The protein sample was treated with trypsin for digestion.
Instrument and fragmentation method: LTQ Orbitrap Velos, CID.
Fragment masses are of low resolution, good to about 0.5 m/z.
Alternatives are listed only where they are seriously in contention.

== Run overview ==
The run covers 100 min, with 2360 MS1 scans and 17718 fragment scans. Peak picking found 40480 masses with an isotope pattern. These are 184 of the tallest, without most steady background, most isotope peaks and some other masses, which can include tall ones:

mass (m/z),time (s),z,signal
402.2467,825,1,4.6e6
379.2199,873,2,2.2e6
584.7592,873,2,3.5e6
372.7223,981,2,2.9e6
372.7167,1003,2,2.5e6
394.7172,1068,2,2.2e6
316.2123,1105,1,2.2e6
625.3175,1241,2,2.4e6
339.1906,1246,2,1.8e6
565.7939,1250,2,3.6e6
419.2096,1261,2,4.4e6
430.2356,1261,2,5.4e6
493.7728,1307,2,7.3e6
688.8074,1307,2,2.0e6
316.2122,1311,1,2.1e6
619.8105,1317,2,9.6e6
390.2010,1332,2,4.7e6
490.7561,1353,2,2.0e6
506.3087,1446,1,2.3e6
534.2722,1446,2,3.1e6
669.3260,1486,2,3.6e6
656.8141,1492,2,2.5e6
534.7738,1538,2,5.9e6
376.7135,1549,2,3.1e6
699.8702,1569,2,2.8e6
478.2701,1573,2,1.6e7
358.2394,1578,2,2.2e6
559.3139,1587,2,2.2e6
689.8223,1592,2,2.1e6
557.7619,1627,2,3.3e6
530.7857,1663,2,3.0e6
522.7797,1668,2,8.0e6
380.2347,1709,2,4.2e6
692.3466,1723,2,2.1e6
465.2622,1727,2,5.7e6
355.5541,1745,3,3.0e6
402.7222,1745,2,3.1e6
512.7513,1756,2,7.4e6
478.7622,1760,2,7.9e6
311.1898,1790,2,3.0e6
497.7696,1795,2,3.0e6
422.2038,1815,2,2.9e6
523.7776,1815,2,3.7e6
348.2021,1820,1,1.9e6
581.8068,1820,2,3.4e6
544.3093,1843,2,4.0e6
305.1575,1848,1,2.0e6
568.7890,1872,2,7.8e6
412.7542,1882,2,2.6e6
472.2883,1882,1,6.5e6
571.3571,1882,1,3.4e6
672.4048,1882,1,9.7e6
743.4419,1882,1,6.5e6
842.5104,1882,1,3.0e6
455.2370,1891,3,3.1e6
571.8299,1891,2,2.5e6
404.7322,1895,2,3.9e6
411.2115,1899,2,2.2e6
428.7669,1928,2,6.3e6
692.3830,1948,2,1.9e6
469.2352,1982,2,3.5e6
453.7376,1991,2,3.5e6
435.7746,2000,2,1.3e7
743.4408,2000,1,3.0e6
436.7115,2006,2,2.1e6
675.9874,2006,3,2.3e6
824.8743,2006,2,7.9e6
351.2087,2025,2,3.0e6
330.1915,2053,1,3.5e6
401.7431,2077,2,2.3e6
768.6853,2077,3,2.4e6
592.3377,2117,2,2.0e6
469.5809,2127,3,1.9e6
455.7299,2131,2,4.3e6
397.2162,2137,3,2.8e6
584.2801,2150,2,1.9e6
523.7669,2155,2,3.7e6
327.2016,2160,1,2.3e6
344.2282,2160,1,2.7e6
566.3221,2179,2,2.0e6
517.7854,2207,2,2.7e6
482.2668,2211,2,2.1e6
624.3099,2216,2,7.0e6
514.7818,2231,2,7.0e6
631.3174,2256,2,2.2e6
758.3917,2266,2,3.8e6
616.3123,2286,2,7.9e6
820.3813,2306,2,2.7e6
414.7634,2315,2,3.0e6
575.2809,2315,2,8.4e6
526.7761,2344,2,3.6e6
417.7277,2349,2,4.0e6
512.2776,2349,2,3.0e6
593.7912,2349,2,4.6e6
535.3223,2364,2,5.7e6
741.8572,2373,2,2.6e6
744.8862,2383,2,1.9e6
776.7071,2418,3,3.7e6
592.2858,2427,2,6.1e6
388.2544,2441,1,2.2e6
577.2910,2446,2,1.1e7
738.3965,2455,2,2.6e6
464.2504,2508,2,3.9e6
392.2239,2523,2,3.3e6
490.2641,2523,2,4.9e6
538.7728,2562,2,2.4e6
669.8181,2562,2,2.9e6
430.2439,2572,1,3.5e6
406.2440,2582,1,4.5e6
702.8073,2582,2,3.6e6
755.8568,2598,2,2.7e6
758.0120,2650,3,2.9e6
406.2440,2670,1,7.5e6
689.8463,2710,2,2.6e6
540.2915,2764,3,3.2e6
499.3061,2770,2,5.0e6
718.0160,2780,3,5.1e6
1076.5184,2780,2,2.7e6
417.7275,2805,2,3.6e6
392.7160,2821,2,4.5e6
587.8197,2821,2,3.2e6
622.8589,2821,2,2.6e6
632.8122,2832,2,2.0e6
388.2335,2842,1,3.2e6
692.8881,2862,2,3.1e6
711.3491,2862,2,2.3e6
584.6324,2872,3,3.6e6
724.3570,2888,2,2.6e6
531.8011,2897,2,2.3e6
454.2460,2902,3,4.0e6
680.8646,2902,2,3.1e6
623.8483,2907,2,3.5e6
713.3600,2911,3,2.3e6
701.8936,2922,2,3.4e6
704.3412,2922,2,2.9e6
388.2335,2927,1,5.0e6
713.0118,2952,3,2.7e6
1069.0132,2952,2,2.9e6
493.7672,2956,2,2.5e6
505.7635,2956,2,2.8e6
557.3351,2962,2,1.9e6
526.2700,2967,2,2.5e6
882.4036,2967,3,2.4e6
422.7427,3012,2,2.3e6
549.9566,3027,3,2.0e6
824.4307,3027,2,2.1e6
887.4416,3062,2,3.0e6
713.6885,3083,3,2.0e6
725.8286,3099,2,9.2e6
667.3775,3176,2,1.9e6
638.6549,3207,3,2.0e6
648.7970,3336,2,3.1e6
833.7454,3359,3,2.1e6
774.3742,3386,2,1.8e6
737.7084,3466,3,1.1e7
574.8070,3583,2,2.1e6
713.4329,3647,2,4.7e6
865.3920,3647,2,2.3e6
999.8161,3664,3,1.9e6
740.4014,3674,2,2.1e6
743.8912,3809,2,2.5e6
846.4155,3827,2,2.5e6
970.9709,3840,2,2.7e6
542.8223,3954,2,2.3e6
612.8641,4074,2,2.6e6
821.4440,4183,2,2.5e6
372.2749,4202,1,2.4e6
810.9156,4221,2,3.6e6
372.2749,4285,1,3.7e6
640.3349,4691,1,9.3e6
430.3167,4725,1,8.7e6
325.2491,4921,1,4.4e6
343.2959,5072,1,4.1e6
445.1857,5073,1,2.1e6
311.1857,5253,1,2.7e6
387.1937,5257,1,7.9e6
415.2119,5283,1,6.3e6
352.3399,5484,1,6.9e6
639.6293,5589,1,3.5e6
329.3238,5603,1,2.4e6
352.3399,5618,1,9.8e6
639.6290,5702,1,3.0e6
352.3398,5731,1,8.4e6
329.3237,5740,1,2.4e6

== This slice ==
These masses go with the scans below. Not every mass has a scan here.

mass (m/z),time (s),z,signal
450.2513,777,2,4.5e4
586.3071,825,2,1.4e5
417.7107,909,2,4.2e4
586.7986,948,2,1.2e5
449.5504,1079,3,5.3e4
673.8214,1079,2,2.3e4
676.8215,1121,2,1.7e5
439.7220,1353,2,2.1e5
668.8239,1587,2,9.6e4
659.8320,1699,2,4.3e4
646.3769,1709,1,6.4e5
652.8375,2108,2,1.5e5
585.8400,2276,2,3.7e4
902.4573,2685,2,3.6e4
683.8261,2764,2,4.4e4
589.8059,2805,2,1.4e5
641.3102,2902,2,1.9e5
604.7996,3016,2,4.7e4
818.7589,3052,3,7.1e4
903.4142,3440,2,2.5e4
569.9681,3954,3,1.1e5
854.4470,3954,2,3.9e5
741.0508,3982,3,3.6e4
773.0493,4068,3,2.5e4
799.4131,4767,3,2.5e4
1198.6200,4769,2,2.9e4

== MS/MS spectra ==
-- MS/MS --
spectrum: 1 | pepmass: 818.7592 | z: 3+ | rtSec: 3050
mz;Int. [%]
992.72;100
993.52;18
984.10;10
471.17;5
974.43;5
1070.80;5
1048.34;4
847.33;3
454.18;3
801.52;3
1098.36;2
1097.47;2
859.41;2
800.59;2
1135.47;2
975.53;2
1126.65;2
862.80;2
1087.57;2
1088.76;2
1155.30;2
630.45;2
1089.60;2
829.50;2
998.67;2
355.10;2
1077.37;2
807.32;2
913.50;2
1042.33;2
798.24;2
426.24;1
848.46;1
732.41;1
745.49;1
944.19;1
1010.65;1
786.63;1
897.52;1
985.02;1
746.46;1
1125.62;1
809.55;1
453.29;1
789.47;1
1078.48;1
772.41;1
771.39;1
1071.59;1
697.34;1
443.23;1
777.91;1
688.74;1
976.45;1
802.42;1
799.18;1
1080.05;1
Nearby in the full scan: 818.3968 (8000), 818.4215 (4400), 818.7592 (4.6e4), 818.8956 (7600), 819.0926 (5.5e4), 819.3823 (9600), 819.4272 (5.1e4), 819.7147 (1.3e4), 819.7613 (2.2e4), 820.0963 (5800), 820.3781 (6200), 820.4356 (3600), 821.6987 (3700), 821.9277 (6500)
Fragment annotation: [(454.18, "b5-NH3"), (471.17, "b5"), (859.41, "y8"), (862.80, "y16++"), (974.43, "y9"), (975.53, "y9 M+1"), (992.72, "y18++"), (1048.34, "b20++"), (1070.80, "y20++"), (1097.47, "b21++"), (1126.65, "b11")]
Proposed sequence: ANEGVPYAKPVQILDNDGNVVNK [very high, 99%]

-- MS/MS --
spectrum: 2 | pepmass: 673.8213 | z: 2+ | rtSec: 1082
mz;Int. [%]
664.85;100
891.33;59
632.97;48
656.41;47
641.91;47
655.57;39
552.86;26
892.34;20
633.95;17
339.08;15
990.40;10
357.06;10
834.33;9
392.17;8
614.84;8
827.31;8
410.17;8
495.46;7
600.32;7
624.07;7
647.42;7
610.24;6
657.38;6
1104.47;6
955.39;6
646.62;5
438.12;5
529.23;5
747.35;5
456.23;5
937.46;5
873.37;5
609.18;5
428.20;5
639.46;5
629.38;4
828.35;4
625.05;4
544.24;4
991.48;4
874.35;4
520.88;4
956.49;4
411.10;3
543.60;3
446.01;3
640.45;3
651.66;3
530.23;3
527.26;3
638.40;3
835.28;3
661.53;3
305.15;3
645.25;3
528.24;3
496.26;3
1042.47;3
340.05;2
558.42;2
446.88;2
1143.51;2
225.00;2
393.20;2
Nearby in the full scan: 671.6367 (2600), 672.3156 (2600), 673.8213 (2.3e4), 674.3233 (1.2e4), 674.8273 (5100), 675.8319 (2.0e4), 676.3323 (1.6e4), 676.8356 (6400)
Fragment annotation: [(225.00, "b2-H2O"), (305.15, "y3"), (339.08, "b3-H2O"), (357.06, "b3"), (392.17, "y4"), (393.20, "y4 M+1"), (428.20, "a4"), (438.12, "b4-H2O"), (456.23, "b4"), (529.23, "y5"), (552.86, "y11++"), (664.85, "p-H2O++"), (834.33, "y8"), (835.28, "y8 M+1"), (873.37, "y9-H2O"), (891.33, "y9"), (892.34, "y9 M+1"), (937.46, "b9-H2O"), (955.39, "b9"), (956.49, "b9 M+1"), (990.40, "y10"), (991.48, "y10 M+1"), (1042.47, "b10"), (1104.47, "y11"), (1143.51, "b11")]
Proposed sequence: ELNVGSM[+15.9949]AHSTGK [very high, 99%]

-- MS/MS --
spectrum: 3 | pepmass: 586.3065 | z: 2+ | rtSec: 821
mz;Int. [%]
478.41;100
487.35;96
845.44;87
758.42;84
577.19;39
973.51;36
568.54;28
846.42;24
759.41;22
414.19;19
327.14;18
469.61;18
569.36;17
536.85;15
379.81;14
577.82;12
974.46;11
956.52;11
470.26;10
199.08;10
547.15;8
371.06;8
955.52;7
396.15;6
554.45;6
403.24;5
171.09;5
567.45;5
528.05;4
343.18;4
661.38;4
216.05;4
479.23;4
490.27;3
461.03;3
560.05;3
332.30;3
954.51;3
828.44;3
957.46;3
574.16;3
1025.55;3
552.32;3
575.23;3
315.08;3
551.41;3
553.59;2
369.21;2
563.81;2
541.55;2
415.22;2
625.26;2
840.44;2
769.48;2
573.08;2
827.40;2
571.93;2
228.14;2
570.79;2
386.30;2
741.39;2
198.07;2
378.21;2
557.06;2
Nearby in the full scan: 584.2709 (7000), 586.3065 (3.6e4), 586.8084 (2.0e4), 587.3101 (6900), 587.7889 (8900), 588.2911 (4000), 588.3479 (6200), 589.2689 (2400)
Fragment annotation: [(171.09, "a2"), (199.08, "b2"), (315.08, "y3-NH3"), (327.14, "b3"), (332.30, "y3"), (379.81, "y8++"), (396.15, "b4-H2O"), (403.24, "y4"), (414.19, "b4"), (415.22, "b4 M+1"), (478.41, "y10-H2O++"), (487.35, "y10++"), (490.27, "y5"), (536.85, "y11++"), (547.15, "y6"), (577.19, "p-H2O++"), (625.26, "b6"), (661.38, "y7"), (758.42, "y8"), (759.41, "y8 M+1"), (769.48, "b8"), (827.40, "y9-H2O"), (828.44, "y9-NH3"), (840.44, "b9"), (845.44, "y9"), (846.42, "y9 M+1"), (954.51, "b10"), (955.52, "y10-H2O"), (956.52, "y10-NH3"), (957.46, "y10-NH3 M+1"), (973.51, "y10"), (974.46, "y10 M+1"), (1025.55, "b11")]
Proposed sequence: VVQSPNGSANAK [very high, 99%]

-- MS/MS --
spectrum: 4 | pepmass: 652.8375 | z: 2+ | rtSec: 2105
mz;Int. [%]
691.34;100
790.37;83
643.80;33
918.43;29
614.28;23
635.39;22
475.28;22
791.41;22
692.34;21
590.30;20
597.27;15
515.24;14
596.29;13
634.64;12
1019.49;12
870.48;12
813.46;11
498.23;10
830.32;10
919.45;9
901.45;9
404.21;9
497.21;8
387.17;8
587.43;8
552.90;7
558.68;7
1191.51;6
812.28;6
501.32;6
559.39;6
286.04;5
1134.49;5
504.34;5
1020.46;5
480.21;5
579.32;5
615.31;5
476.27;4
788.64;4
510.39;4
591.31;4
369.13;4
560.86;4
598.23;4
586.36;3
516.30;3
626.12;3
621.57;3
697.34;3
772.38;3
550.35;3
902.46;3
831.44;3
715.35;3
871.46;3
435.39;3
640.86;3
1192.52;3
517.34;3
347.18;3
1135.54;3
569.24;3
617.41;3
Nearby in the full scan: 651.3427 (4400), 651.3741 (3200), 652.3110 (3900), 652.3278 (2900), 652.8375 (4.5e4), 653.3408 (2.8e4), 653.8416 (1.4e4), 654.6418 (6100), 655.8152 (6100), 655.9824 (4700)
Fragment annotation: [(286.04, "b3"), (347.18, "y3"), (369.13, "b4-H2O"), (387.17, "b4"), (404.21, "y4"), (475.28, "y5"), (476.27, "y5 M+1"), (497.21, "b5-H2O"), (498.23, "b5-NH3"), (510.39, "y10++"), (515.24, "b5"), (516.30, "b5 M+1"), (587.43, "y12-H2O++"), (590.30, "y6"), (591.31, "y6 M+1"), (596.29, "b6-H2O or y12++"), (597.27, "b6-NH3"), (598.23, "b6-NH3 M+1"), (614.28, "b6"), (615.31, "b6 M+1"), (643.80, "p-H2O++"), (691.34, "y7"), (692.34, "y7 M+1"), (697.34, "b7-H2O"), (715.35, "b7"), (772.38, "y8-H2O"), (790.37, "y8"), (791.41, "y8 M+1"), (812.28, "b8-H2O"), (830.32, "b8"), (831.44, "b8 M+1"), (901.45, "b9 or y9-NH3"), (918.43, "y9"), (919.45, "y9 M+1"), (1019.49, "y10"), (1020.46, "y10 M+1"), (1134.49, "y11"), (1135.54, "y11 M+1"), (1191.51, "y12"), (1192.52, "y12 M+1")]
Proposed sequence: LGDTQVTDAGSLK [very high, 99%]

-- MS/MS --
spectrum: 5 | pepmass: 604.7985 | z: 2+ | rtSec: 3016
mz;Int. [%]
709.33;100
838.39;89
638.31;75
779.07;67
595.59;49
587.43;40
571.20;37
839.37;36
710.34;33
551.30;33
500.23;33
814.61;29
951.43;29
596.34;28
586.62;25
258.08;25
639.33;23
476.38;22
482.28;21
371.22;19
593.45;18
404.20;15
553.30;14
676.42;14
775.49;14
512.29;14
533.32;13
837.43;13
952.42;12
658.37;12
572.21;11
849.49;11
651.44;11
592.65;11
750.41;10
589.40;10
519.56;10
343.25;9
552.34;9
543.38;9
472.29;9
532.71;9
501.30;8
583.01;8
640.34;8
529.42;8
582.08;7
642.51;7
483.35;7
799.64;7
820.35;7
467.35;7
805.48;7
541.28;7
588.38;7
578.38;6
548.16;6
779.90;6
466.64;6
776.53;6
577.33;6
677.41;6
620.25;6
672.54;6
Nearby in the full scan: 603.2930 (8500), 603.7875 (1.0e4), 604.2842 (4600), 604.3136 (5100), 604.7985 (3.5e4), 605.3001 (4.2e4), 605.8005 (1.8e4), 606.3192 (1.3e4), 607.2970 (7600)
Fragment annotation: [(258.08, "b3"), (343.25, "a4"), (371.22, "b4"), (404.20, "y3"), (472.29, "a5"), (476.38, "y8++"), (482.28, "b5-H2O"), (483.35, "b5-H2O M+1"), (500.23, "b5"), (501.30, "b5 M+1"), (551.30, "y4"), (552.34, "y4 M+1"), (553.30, "b6-H2O"), (571.20, "b6"), (572.21, "b6 M+1"), (595.59, "p-H2O++"), (620.25, "y5-H2O"), (638.31, "y5"), (639.33, "y5 M+1"), (658.37, "b7"), (709.33, "y6"), (710.34, "y6 M+1"), (805.48, "b8"), (820.35, "y7-H2O"), (838.39, "y7"), (839.37, "y7 M+1"), (951.43, "y8"), (952.42, "y8 M+1")]
Proposed sequence: SGLLEASFNDR [very high, 99%]

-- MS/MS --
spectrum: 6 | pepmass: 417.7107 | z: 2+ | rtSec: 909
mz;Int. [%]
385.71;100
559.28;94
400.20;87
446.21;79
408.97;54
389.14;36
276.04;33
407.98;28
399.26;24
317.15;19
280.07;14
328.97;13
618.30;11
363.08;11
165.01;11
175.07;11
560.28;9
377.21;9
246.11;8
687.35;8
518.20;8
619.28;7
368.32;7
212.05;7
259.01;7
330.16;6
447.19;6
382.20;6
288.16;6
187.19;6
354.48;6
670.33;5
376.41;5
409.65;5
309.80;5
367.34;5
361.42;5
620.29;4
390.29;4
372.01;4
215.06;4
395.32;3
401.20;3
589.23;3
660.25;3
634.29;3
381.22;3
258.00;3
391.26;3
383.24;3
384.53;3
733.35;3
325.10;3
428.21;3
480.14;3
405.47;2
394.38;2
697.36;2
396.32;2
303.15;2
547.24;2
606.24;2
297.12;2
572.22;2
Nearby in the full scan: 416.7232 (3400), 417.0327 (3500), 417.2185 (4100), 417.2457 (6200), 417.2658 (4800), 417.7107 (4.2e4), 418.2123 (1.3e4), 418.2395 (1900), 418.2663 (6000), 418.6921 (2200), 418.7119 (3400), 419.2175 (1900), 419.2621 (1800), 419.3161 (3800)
Fragment annotation: [(175.07, "y1"), (246.11, "y2"), (258.00, "b2-H2O"), (259.01, "b2-NH3"), (276.04, "b2"), (280.07, "y5++"), (317.15, "y3"), (389.14, "b3"), (390.29, "b3 M+1"), (408.97, "p-H2O++"), (428.21, "y4-H2O"), (446.21, "y4"), (447.19, "y4 M+1"), (518.20, "b4"), (559.28, "y5"), (560.28, "y5 M+1"), (572.22, "b5-NH3"), (589.23, "b5"), (660.25, "b6")]
Proposed sequence: QM[+15.9949]LEAAR [high, 95%]

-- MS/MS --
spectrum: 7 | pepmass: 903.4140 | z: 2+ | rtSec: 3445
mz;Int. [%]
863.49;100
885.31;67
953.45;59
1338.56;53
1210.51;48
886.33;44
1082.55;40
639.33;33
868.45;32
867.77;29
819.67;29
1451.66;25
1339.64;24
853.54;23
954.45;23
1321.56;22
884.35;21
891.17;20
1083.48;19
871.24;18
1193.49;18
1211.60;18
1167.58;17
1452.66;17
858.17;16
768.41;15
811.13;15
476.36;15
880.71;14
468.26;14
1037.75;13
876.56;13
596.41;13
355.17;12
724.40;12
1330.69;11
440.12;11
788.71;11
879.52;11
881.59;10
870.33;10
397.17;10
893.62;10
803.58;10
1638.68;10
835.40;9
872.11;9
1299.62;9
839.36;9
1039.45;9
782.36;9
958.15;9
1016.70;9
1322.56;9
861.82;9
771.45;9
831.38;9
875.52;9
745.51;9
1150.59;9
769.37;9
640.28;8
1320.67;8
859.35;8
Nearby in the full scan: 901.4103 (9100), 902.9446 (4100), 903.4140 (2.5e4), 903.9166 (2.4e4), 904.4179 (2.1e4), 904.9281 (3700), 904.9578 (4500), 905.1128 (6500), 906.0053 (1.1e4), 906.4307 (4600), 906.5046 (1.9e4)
Fragment annotation: [(355.17, "b3"), (468.26, "b4"), (476.36, "y3"), (596.41, "b5"), (639.33, "y4"), (640.28, "y4 M+1"), (724.40, "b6"), (768.41, "y5"), (769.37, "y5 M+1"), (819.67, "y12++"), (835.40, "b7-H2O"), (853.54, "b7"), (953.45, "y7"), (954.45, "y7 M+1"), (1082.55, "y8"), (1083.48, "y8 M+1"), (1150.59, "b10-NH3"), (1167.58, "b10"), (1193.49, "y9-NH3"), (1210.51, "y9"), (1211.60, "y9 M+1"), (1321.56, "y10-NH3"), (1322.56, "y10-NH3 M+1"), (1330.69, "b11"), (1338.56, "y10"), (1339.64, "y10 M+1"), (1451.66, "y11"), (1452.66, "y11 M+1")]
Proposed sequence: APWIQQEGQEYWDR [very high, 99%]

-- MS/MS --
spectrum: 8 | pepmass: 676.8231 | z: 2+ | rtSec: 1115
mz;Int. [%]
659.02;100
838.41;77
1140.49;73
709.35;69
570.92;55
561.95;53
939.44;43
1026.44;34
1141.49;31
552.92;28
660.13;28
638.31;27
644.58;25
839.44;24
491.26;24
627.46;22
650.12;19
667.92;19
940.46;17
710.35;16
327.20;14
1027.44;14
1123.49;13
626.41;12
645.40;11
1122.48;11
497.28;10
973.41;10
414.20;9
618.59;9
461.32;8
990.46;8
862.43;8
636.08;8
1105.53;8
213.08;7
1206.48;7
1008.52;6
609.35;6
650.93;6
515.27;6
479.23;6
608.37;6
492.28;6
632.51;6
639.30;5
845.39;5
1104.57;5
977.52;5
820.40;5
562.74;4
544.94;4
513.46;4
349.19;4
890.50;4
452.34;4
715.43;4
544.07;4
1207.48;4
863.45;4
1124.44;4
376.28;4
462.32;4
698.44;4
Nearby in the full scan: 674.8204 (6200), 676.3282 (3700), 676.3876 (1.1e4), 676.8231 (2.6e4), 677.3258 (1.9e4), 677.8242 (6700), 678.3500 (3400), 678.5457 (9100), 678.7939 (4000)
Fragment annotation: [(213.08, "b2"), (327.20, "b3"), (376.28, "y3"), (414.20, "b4"), (491.26, "y4"), (492.28, "y4 M+1"), (497.28, "b5-H2O"), (515.27, "b5"), (561.95, "y10-H2O++"), (570.92, "y10++"), (626.41, "b6-H2O"), (627.46, "y11++"), (638.31, "y5"), (639.30, "y5 M+1"), (667.92, "p-H2O++"), (698.44, "b7-NH3"), (709.35, "y6"), (710.35, "y6 M+1"), (715.43, "b7"), (820.40, "y7-H2O"), (838.41, "y7"), (839.44, "y7 M+1"), (845.39, "b8-NH3"), (862.43, "b8"), (863.45, "b8 M+1"), (939.44, "y8"), (940.46, "y8 M+1"), (977.52, "b9"), (1008.52, "y9-H2O"), (1026.44, "y9"), (1027.44, "y9 M+1"), (1105.53, "b10"), (1122.48, "y10-H2O"), (1123.49, "y10-NH3"), (1124.44, "y10-NH3 M+1"), (1140.49, "y10"), (1141.49, "y10 M+1"), (1206.48, "b11"), (1207.48, "b11 M+1")]
Proposed sequence: VINSTEAM[+15.9949]DQTK [very high, 99%]

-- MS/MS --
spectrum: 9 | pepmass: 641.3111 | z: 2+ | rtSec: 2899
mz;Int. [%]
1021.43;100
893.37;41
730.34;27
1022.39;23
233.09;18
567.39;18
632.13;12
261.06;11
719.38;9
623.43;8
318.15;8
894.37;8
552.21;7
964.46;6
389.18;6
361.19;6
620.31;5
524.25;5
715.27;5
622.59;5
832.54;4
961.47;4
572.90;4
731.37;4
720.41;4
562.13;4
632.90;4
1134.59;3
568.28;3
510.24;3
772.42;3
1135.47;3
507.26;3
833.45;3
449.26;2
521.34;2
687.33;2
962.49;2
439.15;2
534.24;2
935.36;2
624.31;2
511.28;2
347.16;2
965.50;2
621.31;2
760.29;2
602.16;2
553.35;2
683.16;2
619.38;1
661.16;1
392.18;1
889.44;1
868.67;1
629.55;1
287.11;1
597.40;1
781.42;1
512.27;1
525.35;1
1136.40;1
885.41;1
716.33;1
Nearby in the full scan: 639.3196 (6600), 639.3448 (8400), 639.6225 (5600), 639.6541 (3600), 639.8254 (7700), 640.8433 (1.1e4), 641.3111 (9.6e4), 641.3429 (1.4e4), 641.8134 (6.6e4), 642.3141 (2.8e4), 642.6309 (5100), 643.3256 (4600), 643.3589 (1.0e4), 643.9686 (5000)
Fragment annotation: [(233.09, "a2"), (261.06, "b2"), (318.15, "b3"), (347.16, "y3"), (361.19, "a4"), (389.18, "b4"), (510.24, "y4"), (524.25, "a5"), (552.21, "b5"), (553.35, "b5 M+1"), (567.39, "y5"), (568.28, "y5 M+1"), (632.13, "p-H2O++"), (687.33, "a6"), (715.27, "b6"), (716.33, "b6 M+1"), (730.34, "y6"), (731.37, "y6 M+1"), (772.42, "b7"), (893.37, "y7"), (894.37, "y7 M+1"), (935.36, "b8"), (964.46, "y8"), (965.50, "y8 M+1"), (1021.43, "y9"), (1022.39, "y9 M+1"), (1134.59, "y10"), (1135.47, "b10"), (1136.40, "b10 M+1")]
Proposed sequence: FLGAYYGYAEK [very high, 99%]

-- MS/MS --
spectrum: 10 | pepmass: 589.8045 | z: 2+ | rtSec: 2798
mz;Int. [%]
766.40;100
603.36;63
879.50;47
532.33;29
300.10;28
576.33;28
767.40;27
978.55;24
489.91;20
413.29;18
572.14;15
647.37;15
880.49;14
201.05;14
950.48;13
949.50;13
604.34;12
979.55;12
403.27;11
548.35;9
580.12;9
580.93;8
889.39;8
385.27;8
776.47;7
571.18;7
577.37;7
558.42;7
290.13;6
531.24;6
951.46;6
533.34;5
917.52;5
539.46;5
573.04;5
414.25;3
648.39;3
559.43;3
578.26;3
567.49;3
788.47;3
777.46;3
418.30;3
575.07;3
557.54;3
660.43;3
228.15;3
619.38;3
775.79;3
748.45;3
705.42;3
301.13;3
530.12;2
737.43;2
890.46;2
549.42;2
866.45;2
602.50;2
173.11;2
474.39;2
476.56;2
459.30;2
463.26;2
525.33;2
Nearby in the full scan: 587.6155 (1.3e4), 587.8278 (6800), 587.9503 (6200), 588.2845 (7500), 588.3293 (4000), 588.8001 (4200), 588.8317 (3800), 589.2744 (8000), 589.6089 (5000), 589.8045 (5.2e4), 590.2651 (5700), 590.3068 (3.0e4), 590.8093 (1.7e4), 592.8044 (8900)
Fragment annotation: [(173.11, "a2"), (201.05, "b2"), (290.13, "y2"), (300.10, "b3"), (403.27, "y3"), (413.29, "b4"), (414.25, "b4 M+1"), (489.91, "y8++"), (532.33, "y4"), (533.34, "y4 M+1"), (548.35, "a5"), (576.33, "b5"), (577.37, "b5 M+1"), (603.36, "y5"), (604.34, "y5 M+1"), (619.38, "a6"), (647.37, "b6"), (648.39, "b6 M+1"), (766.40, "y6"), (767.40, "y6 M+1"), (776.47, "b7"), (777.46, "b7 M+1"), (879.50, "y7"), (880.49, "y7 M+1"), (889.39, "b8"), (890.46, "b8 M+1"), (978.55, "y8"), (979.55, "y8 M+1")]
Proposed sequence: AEVLYAEIDR [very high, 99%]

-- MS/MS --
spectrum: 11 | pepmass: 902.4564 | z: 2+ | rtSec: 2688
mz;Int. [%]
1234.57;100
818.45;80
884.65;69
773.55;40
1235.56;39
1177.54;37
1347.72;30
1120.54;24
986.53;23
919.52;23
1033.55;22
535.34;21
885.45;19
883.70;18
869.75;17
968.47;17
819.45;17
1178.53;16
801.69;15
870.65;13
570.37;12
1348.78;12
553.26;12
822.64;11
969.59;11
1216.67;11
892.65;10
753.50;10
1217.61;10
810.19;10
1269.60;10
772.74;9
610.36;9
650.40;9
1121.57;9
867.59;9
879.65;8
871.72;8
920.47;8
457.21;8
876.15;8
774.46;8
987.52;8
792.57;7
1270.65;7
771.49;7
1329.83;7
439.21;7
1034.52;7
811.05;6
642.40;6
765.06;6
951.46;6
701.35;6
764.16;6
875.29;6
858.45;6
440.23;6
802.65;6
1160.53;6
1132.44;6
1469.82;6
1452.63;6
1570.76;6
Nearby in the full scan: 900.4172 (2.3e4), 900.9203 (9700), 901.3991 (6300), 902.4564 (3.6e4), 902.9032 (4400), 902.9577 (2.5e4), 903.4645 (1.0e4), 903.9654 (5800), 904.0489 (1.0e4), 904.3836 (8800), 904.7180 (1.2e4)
Fragment annotation: [(439.21, "b5-H2O"), (457.21, "b5"), (535.34, "y5"), (553.26, "b6-NH3"), (570.37, "b6"), (610.36, "b7-NH3"), (650.40, "y6"), (753.50, "b9-H2O"), (771.49, "b9"), (818.45, "y8"), (819.45, "y8 M+1"), (919.52, "y9"), (920.47, "y9 M+1"), (968.47, "b11-H2O"), (969.59, "b11-H2O M+1"), (986.53, "b11"), (987.52, "b11 M+1"), (1033.55, "y10"), (1034.52, "y10 M+1"), (1120.54, "y11"), (1121.57, "y11 M+1"), (1160.53, "y12-NH3"), (1177.54, "y12"), (1178.53, "y12 M+1"), (1216.67, "y13-H2O"), (1234.57, "y13"), (1235.56, "y13 M+1"), (1269.60, "b14"), (1270.65, "b14 M+1"), (1329.83, "y14-H2O"), (1347.72, "y14"), (1348.78, "y14 M+1"), (1452.63, "b16-NH3"), (1469.82, "b16"), (1570.76, "b17")]
Proposed sequence: ALSNALGGSNTPADSLTSK [very high, 99%]

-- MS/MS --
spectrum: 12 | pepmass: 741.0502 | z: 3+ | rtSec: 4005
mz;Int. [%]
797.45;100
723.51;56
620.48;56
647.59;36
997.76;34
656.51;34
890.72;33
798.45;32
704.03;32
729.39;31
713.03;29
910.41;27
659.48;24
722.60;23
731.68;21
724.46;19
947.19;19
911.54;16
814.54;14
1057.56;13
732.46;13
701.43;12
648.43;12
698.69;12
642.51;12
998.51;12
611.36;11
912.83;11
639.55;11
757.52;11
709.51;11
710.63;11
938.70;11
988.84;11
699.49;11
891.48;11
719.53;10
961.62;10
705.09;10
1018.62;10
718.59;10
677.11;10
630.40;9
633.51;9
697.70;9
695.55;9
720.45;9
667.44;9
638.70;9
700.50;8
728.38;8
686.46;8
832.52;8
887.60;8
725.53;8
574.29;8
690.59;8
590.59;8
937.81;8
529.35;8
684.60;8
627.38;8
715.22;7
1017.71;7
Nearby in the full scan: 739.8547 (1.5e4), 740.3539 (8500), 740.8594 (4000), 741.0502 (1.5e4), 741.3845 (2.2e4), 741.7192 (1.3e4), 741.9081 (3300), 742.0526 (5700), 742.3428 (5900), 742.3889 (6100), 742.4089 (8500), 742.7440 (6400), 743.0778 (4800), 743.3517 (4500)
Fragment annotation: none
Proposed sequence: unidentified

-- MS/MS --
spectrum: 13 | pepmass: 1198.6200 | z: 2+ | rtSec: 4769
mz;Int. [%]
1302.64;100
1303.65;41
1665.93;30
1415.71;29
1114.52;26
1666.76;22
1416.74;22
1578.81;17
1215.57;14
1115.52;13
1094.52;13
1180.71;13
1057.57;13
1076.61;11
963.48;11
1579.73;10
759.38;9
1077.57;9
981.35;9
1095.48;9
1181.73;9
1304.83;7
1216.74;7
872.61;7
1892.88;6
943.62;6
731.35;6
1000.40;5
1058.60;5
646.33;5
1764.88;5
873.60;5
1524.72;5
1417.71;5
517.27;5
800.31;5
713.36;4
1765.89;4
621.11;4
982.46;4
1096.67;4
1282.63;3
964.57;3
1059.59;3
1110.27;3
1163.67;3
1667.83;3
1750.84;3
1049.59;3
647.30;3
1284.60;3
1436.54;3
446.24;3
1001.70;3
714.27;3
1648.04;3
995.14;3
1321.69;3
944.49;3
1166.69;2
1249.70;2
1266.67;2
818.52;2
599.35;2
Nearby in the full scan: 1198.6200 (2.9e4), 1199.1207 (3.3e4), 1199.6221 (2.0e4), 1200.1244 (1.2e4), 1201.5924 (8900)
Fragment annotation: [(446.24, "y4"), (517.27, "y5"), (646.33, "y6"), (713.36, "b7-H2O"), (731.35, "b7"), (759.38, "y7"), (800.31, "b8-H2O"), (872.61, "y8"), (873.60, "y8 M+1"), (943.62, "y9"), (944.49, "y9 M+1"), (963.48, "b9-H2O"), (964.57, "b9-H2O M+1"), (981.35, "b9"), (1000.40, "y10"), (1057.57, "y11"), (1058.60, "y11 M+1"), (1076.61, "b10-H2O"), (1094.52, "b10"), (1095.48, "b10 M+1"), (1114.52, "y12"), (1115.52, "y12 M+1"), (1163.67, "b11-H2O"), (1215.57, "y13"), (1216.74, "y13 M+1"), (1282.63, "b12"), (1284.60, "y14-H2O"), (1302.64, "y14"), (1303.65, "y14 M+1"), (1321.69, "b13-H2O"), (1415.71, "y15"), (1416.74, "y15 M+1"), (1436.54, "b15-NH3"), (1524.72, "b16"), (1578.81, "y16"), (1579.73, "y16 M+1"), (1665.93, "y17"), (1666.76, "y17 M+1"), (1750.84, "b18"), (1764.88, "y18"), (1765.89, "y18 M+1"), (1892.88, "y19")]
Proposed sequence: FGLADQVSYISTGGGALLEAIEGK [very high, 99%]

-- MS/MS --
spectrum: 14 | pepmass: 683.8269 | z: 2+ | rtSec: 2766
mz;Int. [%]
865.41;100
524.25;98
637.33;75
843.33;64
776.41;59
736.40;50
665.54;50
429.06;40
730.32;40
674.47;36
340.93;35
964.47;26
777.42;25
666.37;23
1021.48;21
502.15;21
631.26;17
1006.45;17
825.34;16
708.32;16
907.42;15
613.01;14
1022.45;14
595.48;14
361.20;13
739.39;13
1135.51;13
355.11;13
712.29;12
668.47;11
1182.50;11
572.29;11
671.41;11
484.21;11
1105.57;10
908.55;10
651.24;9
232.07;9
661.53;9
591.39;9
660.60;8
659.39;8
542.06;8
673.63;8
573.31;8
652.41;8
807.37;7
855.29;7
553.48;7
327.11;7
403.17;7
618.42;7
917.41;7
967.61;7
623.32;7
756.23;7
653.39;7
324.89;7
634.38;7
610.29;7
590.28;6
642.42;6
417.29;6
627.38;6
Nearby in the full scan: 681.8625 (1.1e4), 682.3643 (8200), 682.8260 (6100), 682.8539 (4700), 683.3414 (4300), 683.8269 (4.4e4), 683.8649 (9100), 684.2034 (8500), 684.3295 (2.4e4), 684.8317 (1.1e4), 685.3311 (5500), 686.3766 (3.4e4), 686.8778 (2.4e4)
Fragment annotation: [(232.07, "y2"), (361.20, "y3"), (403.17, "b4"), (484.21, "b5-H2O"), (502.15, "b5"), (524.25, "y4"), (631.26, "b6"), (637.33, "y5"), (674.47, "p-H2O++"), (712.29, "b7-H2O"), (730.32, "b7"), (736.40, "y6"), (825.34, "b8-H2O"), (843.33, "b8"), (865.41, "y7"), (964.47, "y8"), (1006.45, "b9"), (1135.51, "b10")]
Proposed sequence: ASDEVEVIYEGR [very high, 99%]

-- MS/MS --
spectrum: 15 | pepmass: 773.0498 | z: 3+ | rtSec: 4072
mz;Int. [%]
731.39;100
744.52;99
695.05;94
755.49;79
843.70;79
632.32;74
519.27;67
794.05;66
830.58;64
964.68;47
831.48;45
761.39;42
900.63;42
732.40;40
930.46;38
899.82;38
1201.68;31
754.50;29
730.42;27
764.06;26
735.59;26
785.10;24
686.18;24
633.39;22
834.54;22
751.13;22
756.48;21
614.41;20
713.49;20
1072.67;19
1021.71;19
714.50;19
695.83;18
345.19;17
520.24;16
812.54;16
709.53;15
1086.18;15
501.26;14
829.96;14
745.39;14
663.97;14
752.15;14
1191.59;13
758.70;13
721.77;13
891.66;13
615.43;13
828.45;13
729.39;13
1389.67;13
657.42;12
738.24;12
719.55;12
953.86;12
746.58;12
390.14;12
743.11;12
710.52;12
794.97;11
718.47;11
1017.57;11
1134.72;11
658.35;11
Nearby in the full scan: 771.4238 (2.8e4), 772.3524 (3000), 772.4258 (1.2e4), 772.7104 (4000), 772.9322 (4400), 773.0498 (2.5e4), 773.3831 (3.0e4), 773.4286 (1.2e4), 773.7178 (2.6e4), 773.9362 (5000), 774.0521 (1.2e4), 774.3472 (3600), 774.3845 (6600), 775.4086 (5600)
Fragment annotation: [(390.14, "y3"), (501.26, "y4-H2O"), (519.27, "y4"), (520.24, "y4 M+1"), (614.41, "y5-H2O"), (632.32, "y5"), (633.39, "y5 M+1"), (657.42, "b6"), (695.05, "b13++"), (713.49, "y6-H2O"), (731.39, "y6"), (732.40, "y6 M+1"), (738.24, "y13++"), (744.52, "b14++"), (785.10, "b15-H2O++"), (794.05, "b15++"), (812.54, "y7-H2O"), (830.58, "y7"), (834.54, "b16-H2O++"), (843.70, "b16++"), (899.82, "b17++"), (964.68, "b18++"), (1021.71, "b19++")]
Proposed sequence: EVEDAINAMKDGDVVVLENTR [high, 90%]

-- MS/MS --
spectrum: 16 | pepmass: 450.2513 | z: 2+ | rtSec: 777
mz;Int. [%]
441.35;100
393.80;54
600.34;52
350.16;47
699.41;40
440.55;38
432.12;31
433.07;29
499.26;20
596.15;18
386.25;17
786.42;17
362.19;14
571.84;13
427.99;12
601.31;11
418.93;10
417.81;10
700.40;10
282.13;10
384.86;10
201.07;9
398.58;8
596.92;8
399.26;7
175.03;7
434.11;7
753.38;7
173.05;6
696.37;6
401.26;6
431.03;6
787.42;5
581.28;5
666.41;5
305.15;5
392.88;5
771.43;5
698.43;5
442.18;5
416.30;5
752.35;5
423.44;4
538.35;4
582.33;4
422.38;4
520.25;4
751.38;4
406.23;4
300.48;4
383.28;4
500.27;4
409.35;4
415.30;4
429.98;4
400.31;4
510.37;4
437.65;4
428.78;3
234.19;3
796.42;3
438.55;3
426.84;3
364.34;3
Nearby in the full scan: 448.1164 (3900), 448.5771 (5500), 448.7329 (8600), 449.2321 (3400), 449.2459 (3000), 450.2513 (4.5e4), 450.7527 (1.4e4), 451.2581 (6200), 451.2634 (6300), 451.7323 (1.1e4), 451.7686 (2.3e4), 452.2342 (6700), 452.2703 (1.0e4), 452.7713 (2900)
Fragment annotation: [(201.07, "b2"), (234.19, "y2"), (282.13, "b3-H2O"), (305.15, "y3"), (350.16, "y7++"), (362.19, "y4"), (383.28, "b4-H2O"), (384.86, "y8-H2O++"), (393.80, "y8++"), (401.26, "b4"), (441.35, "p-H2O++"), (499.26, "y5"), (500.27, "y5 M+1"), (520.25, "b5-H2O"), (538.35, "b5"), (600.34, "y6"), (601.31, "y6 M+1"), (666.41, "b7"), (699.41, "y7"), (700.40, "y7 M+1"), (753.38, "b8"), (786.42, "y8"), (787.42, "y8 M+1")]
Proposed sequence: LSVTHGASK [very high, 99%]

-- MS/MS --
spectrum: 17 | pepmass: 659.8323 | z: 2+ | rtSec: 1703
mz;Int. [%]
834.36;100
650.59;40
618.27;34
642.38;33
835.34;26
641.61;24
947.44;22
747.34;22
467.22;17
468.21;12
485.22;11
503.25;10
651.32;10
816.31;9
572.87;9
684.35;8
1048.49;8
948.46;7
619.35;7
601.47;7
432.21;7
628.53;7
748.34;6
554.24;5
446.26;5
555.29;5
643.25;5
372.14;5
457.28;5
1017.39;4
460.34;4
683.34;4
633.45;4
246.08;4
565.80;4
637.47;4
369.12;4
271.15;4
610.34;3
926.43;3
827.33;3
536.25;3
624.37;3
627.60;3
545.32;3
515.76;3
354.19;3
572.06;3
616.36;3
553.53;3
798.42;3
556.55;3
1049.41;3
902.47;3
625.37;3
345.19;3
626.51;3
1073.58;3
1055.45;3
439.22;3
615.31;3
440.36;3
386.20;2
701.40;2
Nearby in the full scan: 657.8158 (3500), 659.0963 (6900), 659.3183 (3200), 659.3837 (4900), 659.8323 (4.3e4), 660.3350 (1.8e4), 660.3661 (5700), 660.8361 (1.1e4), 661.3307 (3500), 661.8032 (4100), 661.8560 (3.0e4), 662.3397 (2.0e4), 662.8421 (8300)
Fragment annotation: [(246.08, "y2"), (271.15, "b3"), (345.19, "y3"), (354.19, "b4-H2O"), (372.14, "b4"), (446.26, "y4"), (457.28, "a5"), (467.22, "b5-H2O"), (485.22, "b5"), (503.25, "y5"), (554.24, "b6-H2O"), (572.87, "y11-H2O++"), (618.27, "y6"), (619.35, "y6 M+1"), (650.59, "p-H2O++"), (683.34, "b7-H2O"), (684.35, "b7-NH3"), (701.40, "b7"), (747.34, "y7"), (748.34, "y7 M+1"), (798.42, "b8-H2O"), (816.31, "b8"), (834.36, "y8"), (835.34, "y8 M+1"), (947.44, "y9"), (948.46, "y9 M+1"), (1048.49, "y10"), (1049.41, "y10 M+1"), (1055.45, "b11-H2O"), (1073.58, "b11")]
Proposed sequence: VGNTLSEN[+0.9840]GTVAR [very high, 99%]

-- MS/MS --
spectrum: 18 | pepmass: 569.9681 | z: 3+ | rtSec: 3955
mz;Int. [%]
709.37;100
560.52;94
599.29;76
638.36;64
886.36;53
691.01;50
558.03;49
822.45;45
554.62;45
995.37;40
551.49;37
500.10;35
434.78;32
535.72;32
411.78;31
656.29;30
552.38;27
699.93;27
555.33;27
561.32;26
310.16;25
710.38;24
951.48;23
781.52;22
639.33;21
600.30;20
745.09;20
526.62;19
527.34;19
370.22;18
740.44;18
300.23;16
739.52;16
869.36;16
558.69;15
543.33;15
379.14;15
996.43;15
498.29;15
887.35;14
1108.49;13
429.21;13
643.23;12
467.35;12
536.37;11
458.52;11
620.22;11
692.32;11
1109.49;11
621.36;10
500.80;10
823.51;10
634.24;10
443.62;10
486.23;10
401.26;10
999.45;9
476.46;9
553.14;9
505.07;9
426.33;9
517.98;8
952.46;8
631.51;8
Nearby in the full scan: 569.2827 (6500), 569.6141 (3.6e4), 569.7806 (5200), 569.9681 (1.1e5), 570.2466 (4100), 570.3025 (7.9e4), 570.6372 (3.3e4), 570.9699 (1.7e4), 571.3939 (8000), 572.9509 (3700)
Fragment annotation: [(310.16, "y2"), (370.22, "b7-H2O++"), (379.14, "b7++"), (411.78, "y7++"), (429.21, "b4"), (434.78, "b8-H2O++"), (443.62, "b8++"), (476.46, "y8++"), (500.10, "b9++"), (535.72, "b10++"), (543.33, "b5"), (638.36, "y5"), (643.23, "b12++"), (656.29, "b6"), (691.01, "b13-H2O++"), (692.32, "y6-NH3"), (699.93, "b13++"), (709.37, "y6"), (710.38, "y6 M+1"), (781.52, "b14++"), (822.45, "y7"), (823.51, "y7 M+1"), (886.36, "b8"), (887.35, "b8 M+1"), (951.48, "y8"), (952.46, "y8 M+1"), (999.45, "b9")]
Proposed sequence: SNNLNLTEIANTLYK [very high, 99%]

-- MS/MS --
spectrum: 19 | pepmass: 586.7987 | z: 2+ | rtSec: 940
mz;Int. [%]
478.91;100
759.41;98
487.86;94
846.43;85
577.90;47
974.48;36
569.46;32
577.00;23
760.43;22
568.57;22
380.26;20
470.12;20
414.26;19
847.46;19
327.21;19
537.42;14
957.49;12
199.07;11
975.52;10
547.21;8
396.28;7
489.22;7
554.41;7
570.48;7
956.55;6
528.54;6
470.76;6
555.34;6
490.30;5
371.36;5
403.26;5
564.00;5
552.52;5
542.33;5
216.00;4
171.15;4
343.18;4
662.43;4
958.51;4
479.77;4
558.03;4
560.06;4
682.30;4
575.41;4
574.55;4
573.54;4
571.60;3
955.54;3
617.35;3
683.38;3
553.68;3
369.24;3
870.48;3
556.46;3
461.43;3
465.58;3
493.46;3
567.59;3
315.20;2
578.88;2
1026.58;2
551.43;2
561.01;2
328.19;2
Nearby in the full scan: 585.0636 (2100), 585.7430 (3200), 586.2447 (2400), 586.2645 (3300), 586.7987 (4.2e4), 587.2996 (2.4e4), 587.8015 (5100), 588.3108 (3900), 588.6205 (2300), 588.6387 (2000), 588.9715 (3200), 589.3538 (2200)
Against scan 3, the neutral mass is about 0.98 Da heavier. Shared peaks include that scan's b2, b3, b4, y4, y5, y6 and y8++.
Fragment annotation: [(171.15, "a2"), (199.07, "b2"), (315.20, "y3-NH3"), (327.21, "b3"), (380.26, "y8++"), (396.28, "b4-H2O"), (403.26, "y4"), (414.26, "b4"), (478.91, "y10-H2O++"), (487.86, "y10++"), (490.30, "y5"), (537.42, "y11++"), (547.21, "y6"), (577.90, "p-H2O++"), (662.43, "y7"), (683.38, "b7"), (759.41, "y8"), (760.43, "y8 M+1"), (846.43, "y9"), (847.46, "y9 M+1"), (955.54, "b10"), (956.55, "y10-H2O"), (957.49, "y10-NH3"), (958.51, "y10-NH3 M+1"), (974.48, "y10"), (975.52, "y10 M+1"), (1026.58, "b11")]
Proposed sequence: VVQSPN[+0.9840]GSANAK [very high, 98%]

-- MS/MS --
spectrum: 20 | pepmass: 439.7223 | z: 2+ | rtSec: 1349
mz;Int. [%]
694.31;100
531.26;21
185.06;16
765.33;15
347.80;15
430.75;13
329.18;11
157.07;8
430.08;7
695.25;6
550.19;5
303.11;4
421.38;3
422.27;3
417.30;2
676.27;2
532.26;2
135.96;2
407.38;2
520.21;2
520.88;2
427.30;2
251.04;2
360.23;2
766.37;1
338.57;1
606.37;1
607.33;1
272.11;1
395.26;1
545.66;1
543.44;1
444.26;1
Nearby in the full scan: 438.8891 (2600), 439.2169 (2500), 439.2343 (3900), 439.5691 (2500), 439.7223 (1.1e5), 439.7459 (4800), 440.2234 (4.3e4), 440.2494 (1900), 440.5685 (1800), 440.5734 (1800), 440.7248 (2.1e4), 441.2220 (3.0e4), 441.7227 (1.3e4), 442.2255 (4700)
Fragment annotation: [(157.07, "a2 or y1-H2O"), (185.06, "b2"), (272.11, "y2"), (329.18, "y3"), (347.80, "y6++"), (417.30, "b4-H2O"), (430.75, "p-H2O++"), (531.26, "y5"), (550.19, "b5"), (694.31, "y6"), (695.25, "y6 M+1"), (765.33, "y7"), (766.37, "y7 M+1")]
Proposed sequence: IAYSDGPR [very high, 99%]

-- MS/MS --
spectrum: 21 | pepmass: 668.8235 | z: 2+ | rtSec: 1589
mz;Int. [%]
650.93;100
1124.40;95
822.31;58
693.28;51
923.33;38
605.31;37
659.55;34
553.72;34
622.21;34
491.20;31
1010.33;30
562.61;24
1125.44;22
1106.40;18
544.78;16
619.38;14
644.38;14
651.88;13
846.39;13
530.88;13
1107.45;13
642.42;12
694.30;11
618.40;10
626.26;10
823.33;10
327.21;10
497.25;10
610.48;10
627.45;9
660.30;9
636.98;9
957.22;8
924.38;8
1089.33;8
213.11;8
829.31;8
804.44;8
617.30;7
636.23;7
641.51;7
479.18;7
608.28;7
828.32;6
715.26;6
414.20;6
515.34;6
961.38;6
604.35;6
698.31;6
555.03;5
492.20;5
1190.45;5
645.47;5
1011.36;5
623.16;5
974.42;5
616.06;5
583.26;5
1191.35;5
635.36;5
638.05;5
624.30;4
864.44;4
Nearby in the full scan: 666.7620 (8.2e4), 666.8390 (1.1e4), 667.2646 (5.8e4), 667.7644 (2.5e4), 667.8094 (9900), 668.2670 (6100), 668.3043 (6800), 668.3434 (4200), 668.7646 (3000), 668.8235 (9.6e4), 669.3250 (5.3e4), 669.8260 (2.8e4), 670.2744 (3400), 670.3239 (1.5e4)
Relative to scan 8, this peptide measures about 16.00 Da lighter. Recurring here: scan 8's b2, b3, b4, b5, b7 and y4. Shifted by that mass: scan 8's b8 to 846.39, b9 to 961.38, b10 to 1089.33, b11 to 1190.45, y5 to 622.21.
Fragment annotation: [(213.11, "b2"), (327.21, "b3"), (414.20, "b4"), (491.20, "y4"), (492.20, "y4 M+1"), (497.25, "b5-H2O"), (515.34, "b5"), (553.72, "y10-H2O++"), (562.61, "y10++"), (604.35, "y5-H2O"), (610.48, "y11-H2O++"), (619.38, "y11++"), (622.21, "y5"), (623.16, "y5 M+1"), (626.26, "b6-H2O"), (644.38, "b6"), (645.47, "b6 M+1"), (659.55, "p-H2O++"), (693.28, "y6"), (694.30, "y6 M+1"), (698.31, "b7-NH3"), (715.26, "b7"), (804.44, "y7-H2O"), (822.31, "y7"), (823.33, "y7 M+1"), (828.32, "b8-H2O"), (829.31, "b8-NH3"), (846.39, "b8"), (923.33, "y8"), (924.38, "y8 M+1"), (961.38, "b9"), (1010.33, "y9"), (1011.36, "y9 M+1"), (1089.33, "b10"), (1106.40, "y10-H2O"), (1124.40, "y10"), (1125.44, "y10 M+1"), (1190.45, "b11"), (1191.35, "b11 M+1")]
Proposed sequence: VINSTEAMDQTK [very high, 99%]

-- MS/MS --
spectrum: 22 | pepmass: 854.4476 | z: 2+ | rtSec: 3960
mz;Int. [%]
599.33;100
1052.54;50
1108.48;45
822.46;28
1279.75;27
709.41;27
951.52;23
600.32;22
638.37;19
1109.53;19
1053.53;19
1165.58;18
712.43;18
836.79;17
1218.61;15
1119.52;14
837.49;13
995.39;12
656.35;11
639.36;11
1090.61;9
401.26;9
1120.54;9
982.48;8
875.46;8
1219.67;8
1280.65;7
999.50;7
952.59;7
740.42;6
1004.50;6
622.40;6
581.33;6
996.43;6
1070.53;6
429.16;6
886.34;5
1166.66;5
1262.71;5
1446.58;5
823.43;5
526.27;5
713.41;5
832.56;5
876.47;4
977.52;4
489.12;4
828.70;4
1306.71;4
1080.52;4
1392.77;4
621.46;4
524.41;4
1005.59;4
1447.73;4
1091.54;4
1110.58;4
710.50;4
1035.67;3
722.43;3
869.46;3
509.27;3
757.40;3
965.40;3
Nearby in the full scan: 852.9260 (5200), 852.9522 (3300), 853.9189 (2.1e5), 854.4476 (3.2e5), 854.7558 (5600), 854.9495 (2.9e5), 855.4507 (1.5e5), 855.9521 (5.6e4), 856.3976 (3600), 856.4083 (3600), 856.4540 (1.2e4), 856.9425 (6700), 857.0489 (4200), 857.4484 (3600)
The same neutral mass as scan 18, at another charge and at about the same time. Recurring here: scan 18's b4, b6, b8, b9, y6, y7 and y8.
Fragment annotation: [(401.26, "a4"), (429.16, "b4"), (524.41, "y4"), (526.27, "b5-NH3"), (638.37, "y5 or b6-H2O"), (656.35, "b6"), (709.41, "y6"), (710.50, "y6 M+1"), (740.42, "b7-NH3"), (757.40, "b7"), (822.46, "y7"), (823.43, "y7 M+1"), (869.46, "b8-NH3"), (886.34, "b8"), (951.52, "y8"), (952.59, "y8 M+1"), (982.48, "b9-NH3"), (999.50, "b9"), (1052.54, "y9"), (1070.53, "b10"), (1165.58, "y10"), (1262.71, "y11-NH3"), (1279.75, "y11"), (1280.65, "y11 M+1"), (1392.77, "y12")]
Proposed sequence: SNNLNLTEIANTLYK [very high, 99%]

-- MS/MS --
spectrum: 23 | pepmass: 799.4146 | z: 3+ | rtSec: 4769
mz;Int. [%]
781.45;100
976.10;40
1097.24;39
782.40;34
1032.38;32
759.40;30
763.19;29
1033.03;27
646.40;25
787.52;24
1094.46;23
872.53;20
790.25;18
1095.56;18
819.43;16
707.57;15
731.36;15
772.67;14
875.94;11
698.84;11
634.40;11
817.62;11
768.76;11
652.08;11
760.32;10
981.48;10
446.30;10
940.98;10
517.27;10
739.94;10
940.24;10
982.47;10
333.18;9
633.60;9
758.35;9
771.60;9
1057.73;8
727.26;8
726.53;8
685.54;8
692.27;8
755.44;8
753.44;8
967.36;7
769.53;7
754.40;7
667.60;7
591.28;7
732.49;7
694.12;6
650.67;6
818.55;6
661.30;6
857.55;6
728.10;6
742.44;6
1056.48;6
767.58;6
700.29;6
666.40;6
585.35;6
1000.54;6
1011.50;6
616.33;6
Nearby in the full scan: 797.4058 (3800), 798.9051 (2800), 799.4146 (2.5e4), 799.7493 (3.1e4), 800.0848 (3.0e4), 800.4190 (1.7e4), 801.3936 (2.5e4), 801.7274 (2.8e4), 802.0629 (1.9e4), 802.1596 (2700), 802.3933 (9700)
The same neutral mass as scan 13, in a different charge state and at about the same time. Shared peaks include scan 13's b10, y4, y5, y6, y7, y8, y10 and y11.
Fragment annotation: [(333.18, "y3"), (446.30, "y4"), (517.27, "y5"), (646.40, "y6"), (652.08, "y14++"), (661.30, "b13-H2O++"), (698.84, "b14++"), (727.26, "b15++"), (731.36, "b7"), (732.49, "b7 M+1"), (742.44, "y7-NH3"), (759.40, "y7"), (760.32, "y7 M+1"), (763.19, "b16++"), (790.25, "y16++"), (819.43, "b17++"), (872.53, "y8"), (875.94, "b18++"), (976.10, "b20++"), (981.48, "b9"), (1000.54, "y10"), (1032.38, "b21++"), (1057.73, "y11"), (1094.46, "b10"), (1095.56, "b10 M+1"), (1097.24, "b22++")]
Proposed sequence: FGLADQVSYISTGGGALLEAIEGK [very high, 99%]

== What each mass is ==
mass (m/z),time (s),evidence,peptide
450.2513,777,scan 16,LSVTHGASK
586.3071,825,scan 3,VVQSPNGSANAK
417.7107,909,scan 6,QM[+15.9949]LEAAR
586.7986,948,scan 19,VVQSPN[+0.9840]GSANAK
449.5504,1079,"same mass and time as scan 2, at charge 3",ELNVGSM[+15.9949]AHSTGK
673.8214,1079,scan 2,ELNVGSM[+15.9949]AHSTGK
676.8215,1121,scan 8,VINSTEAM[+15.9949]DQTK
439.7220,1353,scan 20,IAYSDGPR
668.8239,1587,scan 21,VINSTEAMDQTK
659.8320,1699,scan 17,VGNTLSEN[+0.9840]GTVAR
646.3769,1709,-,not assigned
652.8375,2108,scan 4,LGDTQVTDAGSLK
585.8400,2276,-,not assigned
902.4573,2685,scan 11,ALSNALGGSNTPADSLTSK
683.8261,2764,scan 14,ASDEVEVIYEGR
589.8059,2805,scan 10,AEVLYAEIDR
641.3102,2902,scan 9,FLGAYYGYAEK
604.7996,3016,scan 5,SGLLEASFNDR
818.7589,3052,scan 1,ANEGVPYAKPVQILDNDGNVVNK
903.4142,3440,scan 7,APWIQQEGQEYWDR
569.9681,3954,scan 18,SNNLNLTEIANTLYK
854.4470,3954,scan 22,SNNLNLTEIANTLYK
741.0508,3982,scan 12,not assigned
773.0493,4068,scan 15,EVEDAINAMKDGDVVVLENTR
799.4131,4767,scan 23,FGLADQVSYISTGGGALLEAIEGK
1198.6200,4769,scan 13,FGLADQVSYISTGGGALLEAIEGK